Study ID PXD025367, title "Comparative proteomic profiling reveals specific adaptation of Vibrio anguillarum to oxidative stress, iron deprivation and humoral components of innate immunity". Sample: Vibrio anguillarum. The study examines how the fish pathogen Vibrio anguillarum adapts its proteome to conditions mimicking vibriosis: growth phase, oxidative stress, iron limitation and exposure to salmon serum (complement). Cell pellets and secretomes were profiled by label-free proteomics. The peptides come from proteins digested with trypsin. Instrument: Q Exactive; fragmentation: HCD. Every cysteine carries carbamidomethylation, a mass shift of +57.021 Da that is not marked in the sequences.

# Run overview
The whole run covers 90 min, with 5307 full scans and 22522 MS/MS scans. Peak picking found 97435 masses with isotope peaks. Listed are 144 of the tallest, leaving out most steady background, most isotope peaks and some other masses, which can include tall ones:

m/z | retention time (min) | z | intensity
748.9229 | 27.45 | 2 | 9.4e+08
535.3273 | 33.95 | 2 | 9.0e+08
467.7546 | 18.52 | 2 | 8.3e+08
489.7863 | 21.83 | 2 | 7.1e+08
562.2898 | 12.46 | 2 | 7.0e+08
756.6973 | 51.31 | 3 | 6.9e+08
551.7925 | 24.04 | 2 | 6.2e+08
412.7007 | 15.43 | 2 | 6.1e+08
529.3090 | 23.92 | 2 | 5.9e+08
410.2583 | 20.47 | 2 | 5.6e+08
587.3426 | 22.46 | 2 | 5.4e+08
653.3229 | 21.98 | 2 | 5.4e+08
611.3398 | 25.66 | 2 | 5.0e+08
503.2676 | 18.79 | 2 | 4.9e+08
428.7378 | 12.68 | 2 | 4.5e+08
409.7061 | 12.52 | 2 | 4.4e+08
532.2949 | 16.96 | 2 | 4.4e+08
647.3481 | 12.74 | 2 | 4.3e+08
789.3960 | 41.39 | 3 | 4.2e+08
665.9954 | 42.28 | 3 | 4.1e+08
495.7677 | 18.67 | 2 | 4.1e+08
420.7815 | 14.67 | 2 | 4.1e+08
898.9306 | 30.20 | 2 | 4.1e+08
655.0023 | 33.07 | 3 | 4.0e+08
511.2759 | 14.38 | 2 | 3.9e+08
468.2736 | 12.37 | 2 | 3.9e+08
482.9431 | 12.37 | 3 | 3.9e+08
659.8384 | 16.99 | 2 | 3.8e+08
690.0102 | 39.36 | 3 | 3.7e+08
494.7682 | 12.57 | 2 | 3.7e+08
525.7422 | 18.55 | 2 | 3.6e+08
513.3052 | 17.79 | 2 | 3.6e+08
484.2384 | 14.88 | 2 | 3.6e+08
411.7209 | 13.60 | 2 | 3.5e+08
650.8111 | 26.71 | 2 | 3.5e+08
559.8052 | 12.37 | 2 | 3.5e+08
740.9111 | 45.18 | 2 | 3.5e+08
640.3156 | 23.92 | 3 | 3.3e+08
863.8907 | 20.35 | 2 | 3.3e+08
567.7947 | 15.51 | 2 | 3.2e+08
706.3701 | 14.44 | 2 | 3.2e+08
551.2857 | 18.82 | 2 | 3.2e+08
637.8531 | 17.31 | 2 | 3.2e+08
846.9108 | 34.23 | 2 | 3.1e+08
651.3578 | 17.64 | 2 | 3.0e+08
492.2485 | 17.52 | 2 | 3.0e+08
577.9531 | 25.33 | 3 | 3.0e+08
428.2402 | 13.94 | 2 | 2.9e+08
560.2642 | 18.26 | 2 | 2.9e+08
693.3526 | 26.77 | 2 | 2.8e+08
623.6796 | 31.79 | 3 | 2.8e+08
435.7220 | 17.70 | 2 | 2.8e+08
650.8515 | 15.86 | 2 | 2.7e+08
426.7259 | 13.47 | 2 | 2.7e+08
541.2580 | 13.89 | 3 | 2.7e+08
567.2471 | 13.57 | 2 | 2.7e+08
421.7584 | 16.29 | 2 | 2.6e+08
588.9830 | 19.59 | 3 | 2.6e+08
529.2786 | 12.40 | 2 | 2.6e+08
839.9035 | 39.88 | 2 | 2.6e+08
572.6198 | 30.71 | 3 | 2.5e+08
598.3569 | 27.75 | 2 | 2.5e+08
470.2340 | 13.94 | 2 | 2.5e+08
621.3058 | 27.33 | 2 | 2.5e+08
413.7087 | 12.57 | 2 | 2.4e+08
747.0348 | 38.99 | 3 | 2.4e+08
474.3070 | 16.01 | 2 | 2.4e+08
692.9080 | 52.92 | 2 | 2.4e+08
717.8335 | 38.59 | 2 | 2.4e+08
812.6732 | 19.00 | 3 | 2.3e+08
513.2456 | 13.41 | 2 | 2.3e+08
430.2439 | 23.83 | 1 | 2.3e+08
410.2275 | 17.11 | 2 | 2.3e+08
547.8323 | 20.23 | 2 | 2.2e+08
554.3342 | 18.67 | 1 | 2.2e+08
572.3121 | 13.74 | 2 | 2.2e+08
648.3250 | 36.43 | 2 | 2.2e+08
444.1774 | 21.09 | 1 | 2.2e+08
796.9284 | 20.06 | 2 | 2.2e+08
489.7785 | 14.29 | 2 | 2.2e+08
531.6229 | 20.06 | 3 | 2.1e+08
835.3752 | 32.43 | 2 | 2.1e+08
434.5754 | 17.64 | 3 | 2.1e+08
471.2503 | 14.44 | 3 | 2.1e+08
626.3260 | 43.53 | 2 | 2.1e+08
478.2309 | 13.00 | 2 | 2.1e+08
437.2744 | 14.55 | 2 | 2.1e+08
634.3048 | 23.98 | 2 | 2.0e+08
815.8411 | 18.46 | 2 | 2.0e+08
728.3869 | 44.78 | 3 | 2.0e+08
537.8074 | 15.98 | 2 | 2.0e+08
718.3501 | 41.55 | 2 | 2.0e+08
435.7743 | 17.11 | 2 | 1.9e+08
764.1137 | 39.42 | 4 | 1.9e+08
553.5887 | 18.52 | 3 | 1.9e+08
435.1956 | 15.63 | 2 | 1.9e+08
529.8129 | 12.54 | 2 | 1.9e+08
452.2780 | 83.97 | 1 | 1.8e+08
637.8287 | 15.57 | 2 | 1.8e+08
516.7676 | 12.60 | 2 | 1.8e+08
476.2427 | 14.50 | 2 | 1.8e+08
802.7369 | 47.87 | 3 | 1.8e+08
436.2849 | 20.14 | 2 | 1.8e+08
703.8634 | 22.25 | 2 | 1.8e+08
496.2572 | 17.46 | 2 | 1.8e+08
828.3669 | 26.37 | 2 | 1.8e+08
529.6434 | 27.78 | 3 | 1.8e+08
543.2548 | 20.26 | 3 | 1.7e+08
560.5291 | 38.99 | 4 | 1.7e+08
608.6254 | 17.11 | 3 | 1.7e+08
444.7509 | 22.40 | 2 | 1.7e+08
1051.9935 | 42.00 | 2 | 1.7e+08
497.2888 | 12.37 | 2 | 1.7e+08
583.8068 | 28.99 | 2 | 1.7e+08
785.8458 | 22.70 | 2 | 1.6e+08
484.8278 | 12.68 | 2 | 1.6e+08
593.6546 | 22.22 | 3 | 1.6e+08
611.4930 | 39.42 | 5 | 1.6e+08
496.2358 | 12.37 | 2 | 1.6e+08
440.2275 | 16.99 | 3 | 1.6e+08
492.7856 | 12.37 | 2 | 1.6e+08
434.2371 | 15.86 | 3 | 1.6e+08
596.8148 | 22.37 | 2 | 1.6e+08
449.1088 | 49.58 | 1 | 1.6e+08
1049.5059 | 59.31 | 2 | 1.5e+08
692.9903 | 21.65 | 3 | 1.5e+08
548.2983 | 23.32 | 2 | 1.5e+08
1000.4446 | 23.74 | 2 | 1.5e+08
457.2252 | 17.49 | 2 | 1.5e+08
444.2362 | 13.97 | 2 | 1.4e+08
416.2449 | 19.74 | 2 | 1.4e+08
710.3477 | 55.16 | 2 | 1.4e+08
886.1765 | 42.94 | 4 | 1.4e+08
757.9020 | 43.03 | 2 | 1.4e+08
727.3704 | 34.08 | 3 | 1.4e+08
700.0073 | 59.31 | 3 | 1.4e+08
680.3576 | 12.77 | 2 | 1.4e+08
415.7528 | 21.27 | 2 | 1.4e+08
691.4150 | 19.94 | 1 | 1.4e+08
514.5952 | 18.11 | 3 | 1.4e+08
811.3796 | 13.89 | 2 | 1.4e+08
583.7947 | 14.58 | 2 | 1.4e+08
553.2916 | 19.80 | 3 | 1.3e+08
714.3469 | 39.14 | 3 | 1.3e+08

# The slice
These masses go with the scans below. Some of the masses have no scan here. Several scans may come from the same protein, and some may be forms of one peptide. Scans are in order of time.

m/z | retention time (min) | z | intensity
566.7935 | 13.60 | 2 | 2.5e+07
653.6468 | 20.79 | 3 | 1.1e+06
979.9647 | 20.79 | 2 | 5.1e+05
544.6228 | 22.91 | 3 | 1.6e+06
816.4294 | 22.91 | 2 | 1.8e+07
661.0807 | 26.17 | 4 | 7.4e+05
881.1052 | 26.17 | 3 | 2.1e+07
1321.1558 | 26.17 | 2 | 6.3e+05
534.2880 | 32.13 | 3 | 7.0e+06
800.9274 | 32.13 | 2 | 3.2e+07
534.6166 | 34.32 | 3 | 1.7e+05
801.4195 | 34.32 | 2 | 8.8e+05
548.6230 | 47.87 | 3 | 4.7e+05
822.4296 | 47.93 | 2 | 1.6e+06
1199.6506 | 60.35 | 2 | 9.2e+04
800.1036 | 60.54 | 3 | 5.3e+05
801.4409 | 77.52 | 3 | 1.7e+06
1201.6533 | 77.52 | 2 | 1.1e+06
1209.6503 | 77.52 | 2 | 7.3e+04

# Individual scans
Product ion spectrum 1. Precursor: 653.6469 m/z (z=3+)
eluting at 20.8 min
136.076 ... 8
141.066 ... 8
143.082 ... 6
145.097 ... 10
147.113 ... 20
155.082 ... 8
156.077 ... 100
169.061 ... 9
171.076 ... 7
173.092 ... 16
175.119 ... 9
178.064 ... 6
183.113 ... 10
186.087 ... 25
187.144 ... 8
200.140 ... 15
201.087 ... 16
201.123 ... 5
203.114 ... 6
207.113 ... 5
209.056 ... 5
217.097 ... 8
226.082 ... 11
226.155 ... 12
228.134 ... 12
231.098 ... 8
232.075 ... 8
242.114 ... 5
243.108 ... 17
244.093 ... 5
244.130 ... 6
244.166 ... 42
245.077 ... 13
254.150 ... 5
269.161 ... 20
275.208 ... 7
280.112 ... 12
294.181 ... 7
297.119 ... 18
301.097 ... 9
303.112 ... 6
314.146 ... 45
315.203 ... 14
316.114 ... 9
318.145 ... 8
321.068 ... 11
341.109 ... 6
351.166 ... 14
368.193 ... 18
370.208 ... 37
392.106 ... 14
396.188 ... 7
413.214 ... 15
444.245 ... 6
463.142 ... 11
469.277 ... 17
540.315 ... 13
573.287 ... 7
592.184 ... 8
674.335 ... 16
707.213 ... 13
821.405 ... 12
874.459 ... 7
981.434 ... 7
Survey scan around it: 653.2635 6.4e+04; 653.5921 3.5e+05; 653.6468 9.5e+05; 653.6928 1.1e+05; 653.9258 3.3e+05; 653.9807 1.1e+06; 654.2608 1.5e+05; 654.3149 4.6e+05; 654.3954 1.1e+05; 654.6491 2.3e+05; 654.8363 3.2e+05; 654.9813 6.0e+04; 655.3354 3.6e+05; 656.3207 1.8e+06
Peak assignments: y1 = 156.077, y2 = 269.161, y3 = 370.208, y4 = 469.277, y5 = 540.315, b2 = 186.087, b3 = 314.146, b4 = 413.214, b2-NH3 = 169.061, b3-NH3 = 297.119, b4-NH3 = 396.188, AED internal = 316.114
Top candidate: ANQVFSTAEDNQNAVTIH
Match confidence: 0.90

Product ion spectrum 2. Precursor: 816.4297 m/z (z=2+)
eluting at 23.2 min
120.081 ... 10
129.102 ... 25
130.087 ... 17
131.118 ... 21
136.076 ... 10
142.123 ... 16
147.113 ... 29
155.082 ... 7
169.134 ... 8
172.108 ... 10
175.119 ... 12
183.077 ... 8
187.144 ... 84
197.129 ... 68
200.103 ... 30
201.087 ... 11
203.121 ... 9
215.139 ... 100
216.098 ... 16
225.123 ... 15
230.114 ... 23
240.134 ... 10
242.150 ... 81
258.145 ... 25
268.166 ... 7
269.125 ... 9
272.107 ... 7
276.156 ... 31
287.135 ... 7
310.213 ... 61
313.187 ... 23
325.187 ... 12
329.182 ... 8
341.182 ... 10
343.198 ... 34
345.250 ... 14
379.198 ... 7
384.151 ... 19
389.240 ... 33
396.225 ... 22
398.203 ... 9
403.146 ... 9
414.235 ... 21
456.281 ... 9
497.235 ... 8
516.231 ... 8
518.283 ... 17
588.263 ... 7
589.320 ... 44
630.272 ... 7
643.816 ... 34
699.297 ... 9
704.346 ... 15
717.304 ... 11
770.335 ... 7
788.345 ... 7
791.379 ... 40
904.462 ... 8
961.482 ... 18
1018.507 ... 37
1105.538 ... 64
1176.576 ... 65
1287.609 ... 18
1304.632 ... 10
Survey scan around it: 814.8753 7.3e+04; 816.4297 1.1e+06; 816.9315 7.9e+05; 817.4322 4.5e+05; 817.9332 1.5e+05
Peak assignments: y1 = 147.113, y2 = 276.156, y3 = 389.240, y4 = 518.283, y5 = 589.320, y6 = 704.346, y7 = 791.379, y8 = 904.462, y9 = 961.482, y10 = 1018.507, y11 = 1105.538, y12 = 1176.576, y13 = 1304.632, b2 = 215.139, b4 = 456.281, y1-H2O = 129.102, y1-NH3 = 130.087, y2-H2O = 258.145, y13-NH3 = 1287.609, y13-H2O++ = 643.816, b2-H2O = 197.129, b3-H2O = 310.213, a2 = 187.144, QA-CO internal = 172.108, AE-H2O internal = 183.077, QA internal = 200.103, AE internal = 201.087, ASG internal = 216.098, IQ internal = 242.150, QAS-H2O internal = 269.125, QAS internal = 287.135, IQA internal = 313.187, TIQ-H2O internal = 325.187, TIQ internal = 343.198, SDAE internal = 403.146, TIQA internal = 414.235
Top candidate: ITIQASGGLSDAEIEK
Match confidence: 0.99

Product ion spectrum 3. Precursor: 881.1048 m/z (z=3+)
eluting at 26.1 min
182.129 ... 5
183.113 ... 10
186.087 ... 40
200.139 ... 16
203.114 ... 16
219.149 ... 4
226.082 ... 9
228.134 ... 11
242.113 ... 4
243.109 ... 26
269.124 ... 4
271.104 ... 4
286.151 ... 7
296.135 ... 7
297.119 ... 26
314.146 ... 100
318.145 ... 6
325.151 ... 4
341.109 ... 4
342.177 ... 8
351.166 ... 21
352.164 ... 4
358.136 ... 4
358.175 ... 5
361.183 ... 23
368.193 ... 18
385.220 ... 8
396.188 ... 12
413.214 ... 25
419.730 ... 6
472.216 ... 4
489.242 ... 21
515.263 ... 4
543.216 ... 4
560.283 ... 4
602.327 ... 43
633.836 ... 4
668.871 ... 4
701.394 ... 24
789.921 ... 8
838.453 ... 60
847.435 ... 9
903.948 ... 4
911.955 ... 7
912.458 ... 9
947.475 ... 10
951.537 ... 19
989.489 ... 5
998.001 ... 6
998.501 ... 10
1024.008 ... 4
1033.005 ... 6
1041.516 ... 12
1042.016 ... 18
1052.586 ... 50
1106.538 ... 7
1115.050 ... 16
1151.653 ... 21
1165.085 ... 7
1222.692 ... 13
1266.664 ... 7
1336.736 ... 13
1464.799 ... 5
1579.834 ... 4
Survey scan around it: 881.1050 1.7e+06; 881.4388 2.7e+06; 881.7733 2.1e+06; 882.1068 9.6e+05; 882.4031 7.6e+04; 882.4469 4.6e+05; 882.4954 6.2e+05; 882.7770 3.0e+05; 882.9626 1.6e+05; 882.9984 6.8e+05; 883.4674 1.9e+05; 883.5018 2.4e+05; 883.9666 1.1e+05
Relative to scan 1, the neutral mass is about 682.37 Da heavier. The peaks in common include scan 1's b2, b3 and b4. Shifted by that mass: that scan's y1 to 838.453 (y7 here), y2 to 951.537 (y8 here), y3 to 1052.586 (y9 here), y4 to 1151.653 (y10 here), y5 to 1222.692 (y11 here).
Peak assignments: y3 = 361.183, y4 = 489.242, y5 = 602.327, y6 = 701.394, y7 = 838.453, y7++ = 419.730, y8 = 951.537, y9 = 1052.586, y10 = 1151.653, y11 = 1222.692, y12 = 1336.736, y12++ = 668.871, y13 = 1464.799, y14++ = 789.921, y15++ = 847.435, y16++ = 911.955, y17++ = 947.475, y18++ = 998.001, y19++ = 1041.516, y20++ = 1115.050, b2 = 186.087, b3 = 314.146, b4 = 413.214, b5 = 560.283, y4-NH3 = 472.216, y18-NH3++ = 989.489, y19-NH3++ = 1033.005, y20-NH3++ = 1106.538, b3-H2O = 296.135, b3-NH3 = 297.119, b4-NH3 = 396.188, a3 = 286.151, a4 = 385.220, QV-CO internal = 200.139, QV internal = 228.134, NQ internal = 243.109, NQV internal = 342.177, DNQ internal = 358.136, y16++ M+1 = 912.458, y18++ M+1 = 998.501, y19++ M+1 = 1042.016
Top candidate: ANQVFSTAEDNQNAVTIHVLQGER
Match confidence: 0.99

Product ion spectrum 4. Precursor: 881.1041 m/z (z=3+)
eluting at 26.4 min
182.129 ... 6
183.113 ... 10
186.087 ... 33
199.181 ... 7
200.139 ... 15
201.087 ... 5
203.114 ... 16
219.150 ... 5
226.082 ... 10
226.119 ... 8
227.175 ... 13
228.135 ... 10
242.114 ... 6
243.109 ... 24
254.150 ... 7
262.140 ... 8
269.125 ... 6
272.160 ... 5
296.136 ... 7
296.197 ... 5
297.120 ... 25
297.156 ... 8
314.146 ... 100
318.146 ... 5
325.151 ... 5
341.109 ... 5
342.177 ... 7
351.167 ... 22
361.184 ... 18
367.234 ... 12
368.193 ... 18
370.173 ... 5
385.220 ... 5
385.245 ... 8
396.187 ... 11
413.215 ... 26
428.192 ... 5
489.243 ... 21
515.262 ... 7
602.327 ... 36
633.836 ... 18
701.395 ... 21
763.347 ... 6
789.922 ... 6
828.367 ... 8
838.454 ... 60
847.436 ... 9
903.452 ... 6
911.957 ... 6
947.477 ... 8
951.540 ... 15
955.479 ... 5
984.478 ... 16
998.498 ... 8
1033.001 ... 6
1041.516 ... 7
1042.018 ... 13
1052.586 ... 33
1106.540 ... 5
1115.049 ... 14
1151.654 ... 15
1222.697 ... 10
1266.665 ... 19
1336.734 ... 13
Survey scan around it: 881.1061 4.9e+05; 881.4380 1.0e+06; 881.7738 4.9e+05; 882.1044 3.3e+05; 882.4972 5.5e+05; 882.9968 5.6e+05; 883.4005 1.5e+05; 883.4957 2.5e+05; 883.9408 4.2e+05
Same precursor as scan 3 and at about the same time. The peaks in common include that scan's y11, y12, y14++, y15++, y16++, y17++, y19++ and y20++.
Peak assignments: y3 = 361.184, y4 = 489.243, y5 = 602.327, y6 = 701.395, y7 = 838.454, y8 = 951.540, y9 = 1052.586, y10 = 1151.654, y11 = 1222.697, y12 = 1336.734, y14++ = 789.922, y15++ = 847.436, y16++ = 911.957, y17++ = 947.477, y19++ = 1041.516, y20++ = 1115.049, b2 = 186.087, b3 = 314.146, b4 = 413.215, y16-NH3++ = 903.452, y19-NH3++ = 1033.001, y20-NH3++ = 1106.540, b3-H2O = 296.136, b3-NH3 = 297.120, b4-NH3 = 396.187, a4 = 385.220, QV-CO internal = 200.139, AE internal = 201.087, QV internal = 228.135, NQ internal = 243.109, AVT-H2O internal = 254.150, AVT internal = 272.160, NQV internal = 342.177, AVTI internal = 385.245, NQNA internal = 428.192, y19++ M+1 = 1042.018
Top candidate: ANQVFSTAEDNQNAVTIHVLQGER
Match confidence: 0.99

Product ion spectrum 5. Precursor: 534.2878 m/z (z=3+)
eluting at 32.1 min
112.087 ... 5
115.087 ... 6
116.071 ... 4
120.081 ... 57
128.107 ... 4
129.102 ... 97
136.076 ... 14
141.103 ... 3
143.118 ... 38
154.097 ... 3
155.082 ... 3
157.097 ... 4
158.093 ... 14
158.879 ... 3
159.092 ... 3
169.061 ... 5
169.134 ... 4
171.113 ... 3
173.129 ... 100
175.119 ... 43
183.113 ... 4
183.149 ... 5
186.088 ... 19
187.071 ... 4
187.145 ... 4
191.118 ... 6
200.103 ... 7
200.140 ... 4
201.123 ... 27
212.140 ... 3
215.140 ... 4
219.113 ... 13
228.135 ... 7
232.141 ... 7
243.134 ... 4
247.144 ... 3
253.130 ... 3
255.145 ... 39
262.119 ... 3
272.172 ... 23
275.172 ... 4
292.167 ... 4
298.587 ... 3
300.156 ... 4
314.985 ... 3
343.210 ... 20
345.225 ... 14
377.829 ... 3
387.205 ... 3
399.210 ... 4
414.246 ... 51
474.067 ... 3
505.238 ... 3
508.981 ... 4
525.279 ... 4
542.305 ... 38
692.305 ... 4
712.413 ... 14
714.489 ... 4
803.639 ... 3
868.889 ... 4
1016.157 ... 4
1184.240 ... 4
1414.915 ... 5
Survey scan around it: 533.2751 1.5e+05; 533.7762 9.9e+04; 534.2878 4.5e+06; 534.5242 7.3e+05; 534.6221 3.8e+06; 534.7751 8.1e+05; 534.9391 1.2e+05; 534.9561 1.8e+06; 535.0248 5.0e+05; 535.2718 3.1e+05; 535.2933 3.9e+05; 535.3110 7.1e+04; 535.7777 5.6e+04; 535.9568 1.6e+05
Peak assignments: y1 = 175.119, y2 = 272.172, y3 = 343.210, y4 = 414.246, y5 = 542.305, y7 = 712.413, b2 = 201.123, y1-NH3 = 158.093, y2-NH3 = 255.145, y5-NH3 = 525.279, b2-H2O = 183.113, a2 = 173.129, LG-CO internal = 143.118, EG-H2O internal = 169.061, LG internal = 171.113, GQ internal = 186.088, EG internal = 187.071, QA internal = 200.103, NL-CO internal = 200.140, LE-CO internal = 215.140, NL internal = 228.135, LE internal = 243.134, FN internal = 262.119, LEG internal = 300.156, R-NH3 immonium = 112.087, F immonium = 120.081
Top candidate: SLGQFNLEGIQAAPR
Match confidence: 0.99

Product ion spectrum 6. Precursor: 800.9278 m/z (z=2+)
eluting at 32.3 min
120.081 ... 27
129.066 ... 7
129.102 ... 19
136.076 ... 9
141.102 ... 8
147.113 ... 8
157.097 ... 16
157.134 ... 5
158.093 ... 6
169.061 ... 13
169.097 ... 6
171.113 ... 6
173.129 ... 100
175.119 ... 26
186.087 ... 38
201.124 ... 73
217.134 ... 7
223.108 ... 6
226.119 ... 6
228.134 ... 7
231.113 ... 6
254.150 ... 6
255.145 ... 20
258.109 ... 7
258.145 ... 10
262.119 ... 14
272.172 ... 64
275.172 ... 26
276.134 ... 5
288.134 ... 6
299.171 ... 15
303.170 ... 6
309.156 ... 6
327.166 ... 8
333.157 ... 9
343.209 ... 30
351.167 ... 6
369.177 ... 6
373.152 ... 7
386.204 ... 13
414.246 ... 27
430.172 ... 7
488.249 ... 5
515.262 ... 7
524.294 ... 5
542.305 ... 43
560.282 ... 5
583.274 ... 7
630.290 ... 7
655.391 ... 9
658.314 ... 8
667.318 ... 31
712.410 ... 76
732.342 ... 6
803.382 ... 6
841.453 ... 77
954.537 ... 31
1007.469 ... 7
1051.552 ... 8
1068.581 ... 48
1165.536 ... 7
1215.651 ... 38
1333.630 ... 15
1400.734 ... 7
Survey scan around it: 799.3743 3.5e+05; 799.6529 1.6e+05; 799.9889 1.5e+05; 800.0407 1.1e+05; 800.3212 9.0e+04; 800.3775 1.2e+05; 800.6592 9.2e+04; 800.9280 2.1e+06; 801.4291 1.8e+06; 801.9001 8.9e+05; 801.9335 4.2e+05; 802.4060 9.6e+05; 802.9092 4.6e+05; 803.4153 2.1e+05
The same neutral mass as scan 5, at another charge and at about the same time. Recurring here: scan 5's b2, y1, y2, y3, y4, y5 and y7.
Peak assignments: y1 = 175.119, y2 = 272.172, y3 = 343.209, y4 = 414.246, y5 = 542.305, y6 = 655.391, y7 = 712.410, y8 = 841.453, y9 = 954.537, y10 = 1068.581, y11 = 1215.651, y13 = 1400.734, b2 = 201.124, b3 = 258.145, b4 = 386.204, y1-NH3 = 158.093, y2-NH3 = 255.145, y10-NH3 = 1051.552, b4-NH3 = 369.177, b5-H2O = 515.262, b6-NH3 = 630.290, a2 = 173.129, AP-CO internal = 141.102, AP internal = 169.097, LG internal = 171.113, GQ internal = 186.087, NL internal = 228.134, FN internal = 262.119, QF internal = 276.134, LGQ internal = 299.171, GQF internal = 333.157, F immonium = 120.081
Top candidate: SLGQFNLEGIQAAPR
Match confidence: 0.99

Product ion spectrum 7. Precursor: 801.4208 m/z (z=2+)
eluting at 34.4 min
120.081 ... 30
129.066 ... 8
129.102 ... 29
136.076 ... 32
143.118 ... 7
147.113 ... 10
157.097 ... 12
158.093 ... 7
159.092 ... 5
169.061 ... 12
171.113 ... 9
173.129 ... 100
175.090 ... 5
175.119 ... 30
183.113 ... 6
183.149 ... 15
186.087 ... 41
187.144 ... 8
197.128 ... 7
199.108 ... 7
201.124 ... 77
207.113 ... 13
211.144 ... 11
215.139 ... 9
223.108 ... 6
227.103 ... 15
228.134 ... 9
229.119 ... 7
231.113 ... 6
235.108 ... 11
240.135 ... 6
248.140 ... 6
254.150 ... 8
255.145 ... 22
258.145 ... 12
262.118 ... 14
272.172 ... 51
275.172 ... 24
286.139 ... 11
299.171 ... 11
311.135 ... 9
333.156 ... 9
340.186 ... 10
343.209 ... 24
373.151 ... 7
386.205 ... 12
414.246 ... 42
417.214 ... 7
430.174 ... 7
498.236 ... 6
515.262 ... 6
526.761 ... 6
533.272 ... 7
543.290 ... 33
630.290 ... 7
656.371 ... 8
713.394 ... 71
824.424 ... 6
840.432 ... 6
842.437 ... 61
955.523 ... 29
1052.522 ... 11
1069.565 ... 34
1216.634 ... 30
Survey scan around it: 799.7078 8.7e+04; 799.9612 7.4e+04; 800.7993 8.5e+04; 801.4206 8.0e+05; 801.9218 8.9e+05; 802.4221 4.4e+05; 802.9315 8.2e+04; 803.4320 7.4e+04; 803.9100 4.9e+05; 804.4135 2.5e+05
Relative to scan 5, this peptide measures about 0.99 Da heavier. Recurring here: scan 5's b2, y1, y2, y3 and y4. Shifted by that mass: scan 5's y5 to 543.290, y7 to 713.394.
Peak assignments: y1 = 175.119, y2 = 272.172, y3 = 343.209, y4 = 414.246, y5 = 543.290, y6 = 656.371, y7 = 713.394, y8 = 842.437, y9 = 955.523, y10 = 1069.565, y11 = 1216.634, b2 = 201.124, b3 = 258.145, b4 = 386.205, b5 = 533.272, y1-NH3 = 158.093, y2-NH3 = 255.145, y8-H2O = 824.424, b2-H2O = 183.113, b3-H2O = 240.135, b5-H2O = 515.262, b6-NH3 = 630.290, a2 = 173.129, LG-CO internal = 143.118, LG internal = 171.113, GQ internal = 186.087, NL internal = 228.134, FN internal = 262.118, LGQ internal = 299.171, GQF internal = 333.156, F immonium = 120.081
Top candidate: SLGQFNLEGIQ[Deamidated]AAPR
Match confidence: 0.99

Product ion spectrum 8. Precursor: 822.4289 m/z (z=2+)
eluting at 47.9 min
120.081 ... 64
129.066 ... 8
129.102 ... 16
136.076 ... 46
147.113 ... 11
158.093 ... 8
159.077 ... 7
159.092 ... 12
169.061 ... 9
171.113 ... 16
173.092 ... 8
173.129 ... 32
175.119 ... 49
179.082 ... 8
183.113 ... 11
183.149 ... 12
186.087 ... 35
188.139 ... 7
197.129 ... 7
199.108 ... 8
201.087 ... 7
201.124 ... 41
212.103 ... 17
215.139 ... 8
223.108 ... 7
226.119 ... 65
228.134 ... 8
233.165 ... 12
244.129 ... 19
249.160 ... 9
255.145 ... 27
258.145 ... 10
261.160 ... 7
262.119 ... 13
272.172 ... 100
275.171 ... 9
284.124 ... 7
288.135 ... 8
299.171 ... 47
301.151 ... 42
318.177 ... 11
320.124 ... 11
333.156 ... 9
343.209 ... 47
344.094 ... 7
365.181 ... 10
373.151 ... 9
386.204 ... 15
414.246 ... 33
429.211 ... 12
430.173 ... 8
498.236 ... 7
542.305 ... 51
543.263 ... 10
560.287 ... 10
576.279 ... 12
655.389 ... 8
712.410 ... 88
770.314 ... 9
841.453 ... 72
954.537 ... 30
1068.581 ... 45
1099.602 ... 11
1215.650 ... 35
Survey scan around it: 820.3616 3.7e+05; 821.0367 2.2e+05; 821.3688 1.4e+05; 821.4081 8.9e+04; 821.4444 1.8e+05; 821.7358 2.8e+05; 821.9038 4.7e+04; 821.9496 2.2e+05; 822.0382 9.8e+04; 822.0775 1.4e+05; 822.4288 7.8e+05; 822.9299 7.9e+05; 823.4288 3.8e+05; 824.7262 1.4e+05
Compared with scan 5, the neutral mass is about 43.00 Da heavier. Recurring here: scan 5's y1, y2, y3, y4, y5 and y7. Shifted by that mass: that scan's b2 to 244.129.
Peak assignments: y1 = 175.119, y2 = 272.172, y3 = 343.209, y4 = 414.246, y5 = 542.305, y6 = 655.389, y7 = 712.410, y8 = 841.453, y9 = 954.537, y10 = 1068.581, y11 = 1215.650, b2 = 244.129, b3 = 301.151, b4 = 429.211, b5 = 576.279, y1-NH3 = 158.093, y2-NH3 = 255.145, b2-H2O = 226.119, LG internal = 171.113, GQ internal = 186.087, NL internal = 228.134, FN internal = 262.119, LGQ internal = 299.171, GQF internal = 333.156, F immonium = 120.081
Top candidate: [Carbamyl]-SLGQFNLEGIQAAPR
Match confidence: 0.90

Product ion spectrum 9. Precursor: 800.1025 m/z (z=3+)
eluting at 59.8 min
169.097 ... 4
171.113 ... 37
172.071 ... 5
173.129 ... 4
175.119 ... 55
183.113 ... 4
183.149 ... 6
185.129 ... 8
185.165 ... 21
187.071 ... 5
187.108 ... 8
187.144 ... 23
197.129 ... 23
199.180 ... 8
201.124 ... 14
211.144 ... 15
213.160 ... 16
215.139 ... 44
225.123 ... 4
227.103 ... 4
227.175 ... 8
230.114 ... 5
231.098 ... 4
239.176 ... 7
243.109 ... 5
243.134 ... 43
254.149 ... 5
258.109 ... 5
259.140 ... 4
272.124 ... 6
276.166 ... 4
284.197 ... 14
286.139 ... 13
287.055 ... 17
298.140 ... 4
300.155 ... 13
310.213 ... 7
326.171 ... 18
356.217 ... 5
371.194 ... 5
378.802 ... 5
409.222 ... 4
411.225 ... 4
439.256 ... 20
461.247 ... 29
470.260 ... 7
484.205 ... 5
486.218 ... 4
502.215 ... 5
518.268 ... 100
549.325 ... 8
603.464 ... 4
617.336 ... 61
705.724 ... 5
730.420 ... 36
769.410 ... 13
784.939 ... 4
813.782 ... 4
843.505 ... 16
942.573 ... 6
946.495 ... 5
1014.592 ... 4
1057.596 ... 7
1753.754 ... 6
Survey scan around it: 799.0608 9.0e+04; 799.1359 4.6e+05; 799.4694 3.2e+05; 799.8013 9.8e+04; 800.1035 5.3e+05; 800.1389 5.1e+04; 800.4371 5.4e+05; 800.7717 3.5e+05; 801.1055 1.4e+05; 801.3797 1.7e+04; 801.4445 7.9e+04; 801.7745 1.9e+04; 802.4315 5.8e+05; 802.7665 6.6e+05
Peak assignments: y1 = 175.119, y2 = 276.166, y4 = 461.247, y5 = 518.268, y6 = 617.336, y7 = 730.420, y8 = 843.505, y9 = 942.573, y10 = 1057.596, b2 = 171.113, b3 = 284.197, b5 = 470.260, b8 = 769.410, y2-NH3 = 259.140, SV-H2O internal = 169.097, LS-CO internal = 173.129, LS-H2O internal = 183.113, AL internal = 185.129, VI-CO internal = 185.165, AD internal = 187.071, SV internal = 187.108, IT-CO internal = 187.144, IT-H2O internal = 197.129, IL-CO internal = 199.180, LS internal = 201.124, VI internal = 213.160, IT internal = 215.139, IL internal = 227.175, QT internal = 230.114, GGQ internal = 243.109, ADA internal = 258.109, VGD internal = 272.124, GDI internal = 286.139, LAD internal = 300.155, ALAD internal = 371.194
Top candidate: VALADADLSVGDITDVILVGGQTR
Match confidence: 0.99

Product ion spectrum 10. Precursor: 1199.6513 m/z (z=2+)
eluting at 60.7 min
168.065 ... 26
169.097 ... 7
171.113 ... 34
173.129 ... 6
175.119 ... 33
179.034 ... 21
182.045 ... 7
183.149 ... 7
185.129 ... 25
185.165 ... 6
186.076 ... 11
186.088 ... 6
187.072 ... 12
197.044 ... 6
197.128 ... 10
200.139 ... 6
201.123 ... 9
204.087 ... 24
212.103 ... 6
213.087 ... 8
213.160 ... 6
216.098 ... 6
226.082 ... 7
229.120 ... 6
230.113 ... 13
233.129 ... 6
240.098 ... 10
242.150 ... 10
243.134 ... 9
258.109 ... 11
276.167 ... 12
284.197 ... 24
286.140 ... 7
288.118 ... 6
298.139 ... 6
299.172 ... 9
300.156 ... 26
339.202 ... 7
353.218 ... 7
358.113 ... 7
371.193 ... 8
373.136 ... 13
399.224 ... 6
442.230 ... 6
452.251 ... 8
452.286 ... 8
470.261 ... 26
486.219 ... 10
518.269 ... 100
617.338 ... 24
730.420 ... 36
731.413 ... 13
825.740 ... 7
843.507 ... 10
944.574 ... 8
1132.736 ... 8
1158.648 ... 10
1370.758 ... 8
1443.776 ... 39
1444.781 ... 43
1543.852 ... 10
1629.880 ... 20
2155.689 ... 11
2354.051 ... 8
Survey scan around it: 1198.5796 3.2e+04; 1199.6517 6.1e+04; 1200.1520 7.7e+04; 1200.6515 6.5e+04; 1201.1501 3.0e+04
The same neutral mass as scan 9, in a different charge state. Recurring here: scan 9's b3, b5, y1, y2, y5, y6, y7 and y8.
Peak assignments: y1 = 175.119, y2 = 276.167, y5 = 518.269, y6 = 617.338, y7 = 730.420, y8 = 843.507, y11 = 1158.648, y14 = 1443.776, y16 = 1629.880, b2 = 171.113, b3 = 284.197, b5 = 470.261, b5-H2O = 452.251, LS-CO internal = 173.129, AL internal = 185.129, VI-CO internal = 185.165, GQ internal = 186.088, AD internal = 187.072, LS internal = 201.123, QT-H2O internal = 212.103, VI internal = 213.160, DL internal = 229.120, QT internal = 230.113, ADA internal = 258.109, GDI internal = 286.140, LAD internal = 300.156, ALAD internal = 371.193, ADAD internal = 373.136, y14 M+1 = 1444.781
Top candidate: VALADADLSVGDITDVILVGGQTR
Match confidence: 0.99

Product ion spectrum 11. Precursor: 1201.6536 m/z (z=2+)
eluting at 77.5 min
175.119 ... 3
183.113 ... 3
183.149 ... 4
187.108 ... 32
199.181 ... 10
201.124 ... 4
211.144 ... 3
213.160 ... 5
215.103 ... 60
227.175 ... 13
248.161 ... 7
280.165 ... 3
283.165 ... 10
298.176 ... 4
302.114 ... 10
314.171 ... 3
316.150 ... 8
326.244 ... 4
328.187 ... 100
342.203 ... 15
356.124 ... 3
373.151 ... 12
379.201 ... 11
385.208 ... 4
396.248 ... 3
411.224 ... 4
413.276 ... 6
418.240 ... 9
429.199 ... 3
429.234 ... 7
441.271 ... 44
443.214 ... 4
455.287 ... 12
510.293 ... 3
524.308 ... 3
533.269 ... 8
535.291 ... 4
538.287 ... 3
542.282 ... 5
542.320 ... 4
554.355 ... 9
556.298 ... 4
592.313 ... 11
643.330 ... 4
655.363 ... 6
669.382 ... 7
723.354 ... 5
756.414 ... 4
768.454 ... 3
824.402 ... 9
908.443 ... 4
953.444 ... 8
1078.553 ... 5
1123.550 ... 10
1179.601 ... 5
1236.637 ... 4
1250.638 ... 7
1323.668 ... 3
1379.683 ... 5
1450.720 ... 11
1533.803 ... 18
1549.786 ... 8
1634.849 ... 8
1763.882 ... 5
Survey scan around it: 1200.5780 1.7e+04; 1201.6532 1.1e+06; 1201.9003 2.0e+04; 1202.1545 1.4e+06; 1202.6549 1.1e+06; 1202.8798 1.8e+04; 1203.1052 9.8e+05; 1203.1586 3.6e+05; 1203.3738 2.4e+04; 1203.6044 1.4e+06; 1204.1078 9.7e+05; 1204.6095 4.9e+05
Peak assignments: y2 = 248.161, y3 = 379.201, y5 = 535.291, y6 = 592.313, y7 = 723.354, y8 = 824.402, y9 = 953.444, y11 = 1123.550, y12 = 1236.637, y13 = 1323.668, y15 = 1533.803, y16 = 1634.849, b2 = 215.103, b3 = 328.187, b4 = 441.271, b5 = 554.355, b6 = 669.382, b7 = 768.454, a2 = 187.108, a4 = 413.276, VT-H2O internal = 183.113, PL-CO internal = 183.149, LL-CO internal = 199.181, VT internal = 201.124, PL internal = 211.144, VL internal = 213.160, LL internal = 227.175, VTP-H2O internal = 280.165, VTP internal = 298.176, DVT internal = 316.150, VLL internal = 326.244, LLD internal = 342.203, LDVT internal = 429.234, LLLD internal = 455.287
Top candidate: DVLLLDVTPLSLGIETMGGVMTK
Match confidence: 0.99

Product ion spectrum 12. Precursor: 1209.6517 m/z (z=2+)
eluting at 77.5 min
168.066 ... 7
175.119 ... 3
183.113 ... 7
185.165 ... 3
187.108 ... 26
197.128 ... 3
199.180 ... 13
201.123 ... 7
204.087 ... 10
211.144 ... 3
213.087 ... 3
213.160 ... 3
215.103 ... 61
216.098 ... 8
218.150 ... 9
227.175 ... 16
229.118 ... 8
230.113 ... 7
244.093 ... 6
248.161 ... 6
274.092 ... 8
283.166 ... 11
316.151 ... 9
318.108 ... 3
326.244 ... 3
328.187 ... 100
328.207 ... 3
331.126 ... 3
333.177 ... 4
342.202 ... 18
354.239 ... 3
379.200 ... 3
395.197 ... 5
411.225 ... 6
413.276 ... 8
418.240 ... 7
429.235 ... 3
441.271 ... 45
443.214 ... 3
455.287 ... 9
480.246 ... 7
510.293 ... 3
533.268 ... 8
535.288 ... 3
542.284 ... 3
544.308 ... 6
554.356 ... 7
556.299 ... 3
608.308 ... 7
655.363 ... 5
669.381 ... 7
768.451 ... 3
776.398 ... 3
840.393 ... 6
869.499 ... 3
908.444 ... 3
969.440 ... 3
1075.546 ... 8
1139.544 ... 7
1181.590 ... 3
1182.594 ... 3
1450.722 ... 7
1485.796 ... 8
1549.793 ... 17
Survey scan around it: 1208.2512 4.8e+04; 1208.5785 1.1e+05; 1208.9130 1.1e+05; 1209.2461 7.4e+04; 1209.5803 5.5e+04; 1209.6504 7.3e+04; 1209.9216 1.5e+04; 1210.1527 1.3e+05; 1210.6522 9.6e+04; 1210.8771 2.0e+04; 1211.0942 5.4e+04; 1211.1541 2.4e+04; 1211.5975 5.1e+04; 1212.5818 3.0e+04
Against scan 11, this peptide measures about 16.00 Da heavier. Shared peaks include that scan's b2, b3, b4, b5, b6, b7 and y2. Shifted by that mass: that scan's y3 to 395.197, y6 to 608.308, y8 to 840.393, y9 to 969.440, y11 to 1139.544.
Peak assignments: y2 = 248.161, y3 = 395.197, y6 = 608.308, y8 = 840.393, y9 = 969.440, y11 = 1139.544, y15 = 1549.793, b2 = 215.103, b3 = 328.187, b4 = 441.271, b5 = 554.356, b6 = 669.381, b7 = 768.451, b8 = 869.499, y6-CH4SO = 544.308, y8-CH4SO = 776.398, y11-CH4SO = 1075.546, y15-CH4SO = 1485.796, a2 = 187.108, a4 = 413.276, VT-H2O internal = 183.113, VL-CO internal = 185.165, LL-CO internal = 199.180, VT internal = 201.123, PL internal = 211.144, VL internal = 213.160, LL internal = 227.175, LD internal = 229.118, DVT internal = 316.151, VLL internal = 326.244, LLD internal = 342.202, LDVT internal = 429.235, LLLD internal = 455.287
Top candidate: DVLLLDVTPLSLGIETMGGVM[Oxidation]TK
Match confidence: 0.85
Other candidates: DVLLLDVTPLSLGIETM[Oxidation]GGVMTK (0.10)

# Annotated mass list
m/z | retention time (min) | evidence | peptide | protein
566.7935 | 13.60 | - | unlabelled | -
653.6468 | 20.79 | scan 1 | ANQVFSTAEDNQNAVTIH | dnaK
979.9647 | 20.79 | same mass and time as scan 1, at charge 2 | ANQVFSTAEDNQNAVTIH | dnaK
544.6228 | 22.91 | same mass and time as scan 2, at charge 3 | ITIQASGGLSDAEIEK | dnaK
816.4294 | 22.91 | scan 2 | ITIQASGGLSDAEIEK | dnaK
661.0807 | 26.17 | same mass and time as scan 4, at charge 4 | ANQVFSTAEDNQNAVTIHVLQGER | dnaK
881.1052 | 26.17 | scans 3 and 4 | ANQVFSTAEDNQNAVTIHVLQGER | dnaK
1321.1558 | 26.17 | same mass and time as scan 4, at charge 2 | ANQVFSTAEDNQNAVTIHVLQGER | dnaK
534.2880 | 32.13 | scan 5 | SLGQFNLEGIQAAPR | dnaK
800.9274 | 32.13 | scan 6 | SLGQFNLEGIQAAPR | dnaK
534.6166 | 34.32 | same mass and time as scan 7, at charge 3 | SLGQFNLEGIQ[Deamidated]AAPR | dnaK
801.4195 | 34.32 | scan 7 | SLGQFNLEGIQ[Deamidated]AAPR | dnaK
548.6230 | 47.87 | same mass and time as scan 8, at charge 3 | [Carbamyl]-SLGQFNLEGIQAAPR | dnaK
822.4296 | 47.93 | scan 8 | [Carbamyl]-SLGQFNLEGIQAAPR | dnaK
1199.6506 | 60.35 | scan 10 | VALADADLSVGDITDVILVGGQTR | dnaK
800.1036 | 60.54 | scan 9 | VALADADLSVGDITDVILVGGQTR | dnaK
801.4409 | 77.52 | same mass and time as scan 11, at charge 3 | DVLLLDVTPLSLGIETMGGVMTK | dnaK
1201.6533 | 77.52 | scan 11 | DVLLLDVTPLSLGIETMGGVMTK | dnaK
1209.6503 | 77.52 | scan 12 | DVLLLDVTPLSLGIETMGGVM[Oxidation]TK (site uncertain) | dnaK

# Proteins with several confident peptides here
- Scans 1, 2, 3, 4, 5, 6, 7, 8, 9, 10, 11 and 12: 6 peptides of Chaperone protein DnaK (dnaK, A0A191W292). These scans cover residues 321-344, 387-409, 421-444, 452-466 and 498-513 of its 635 residues.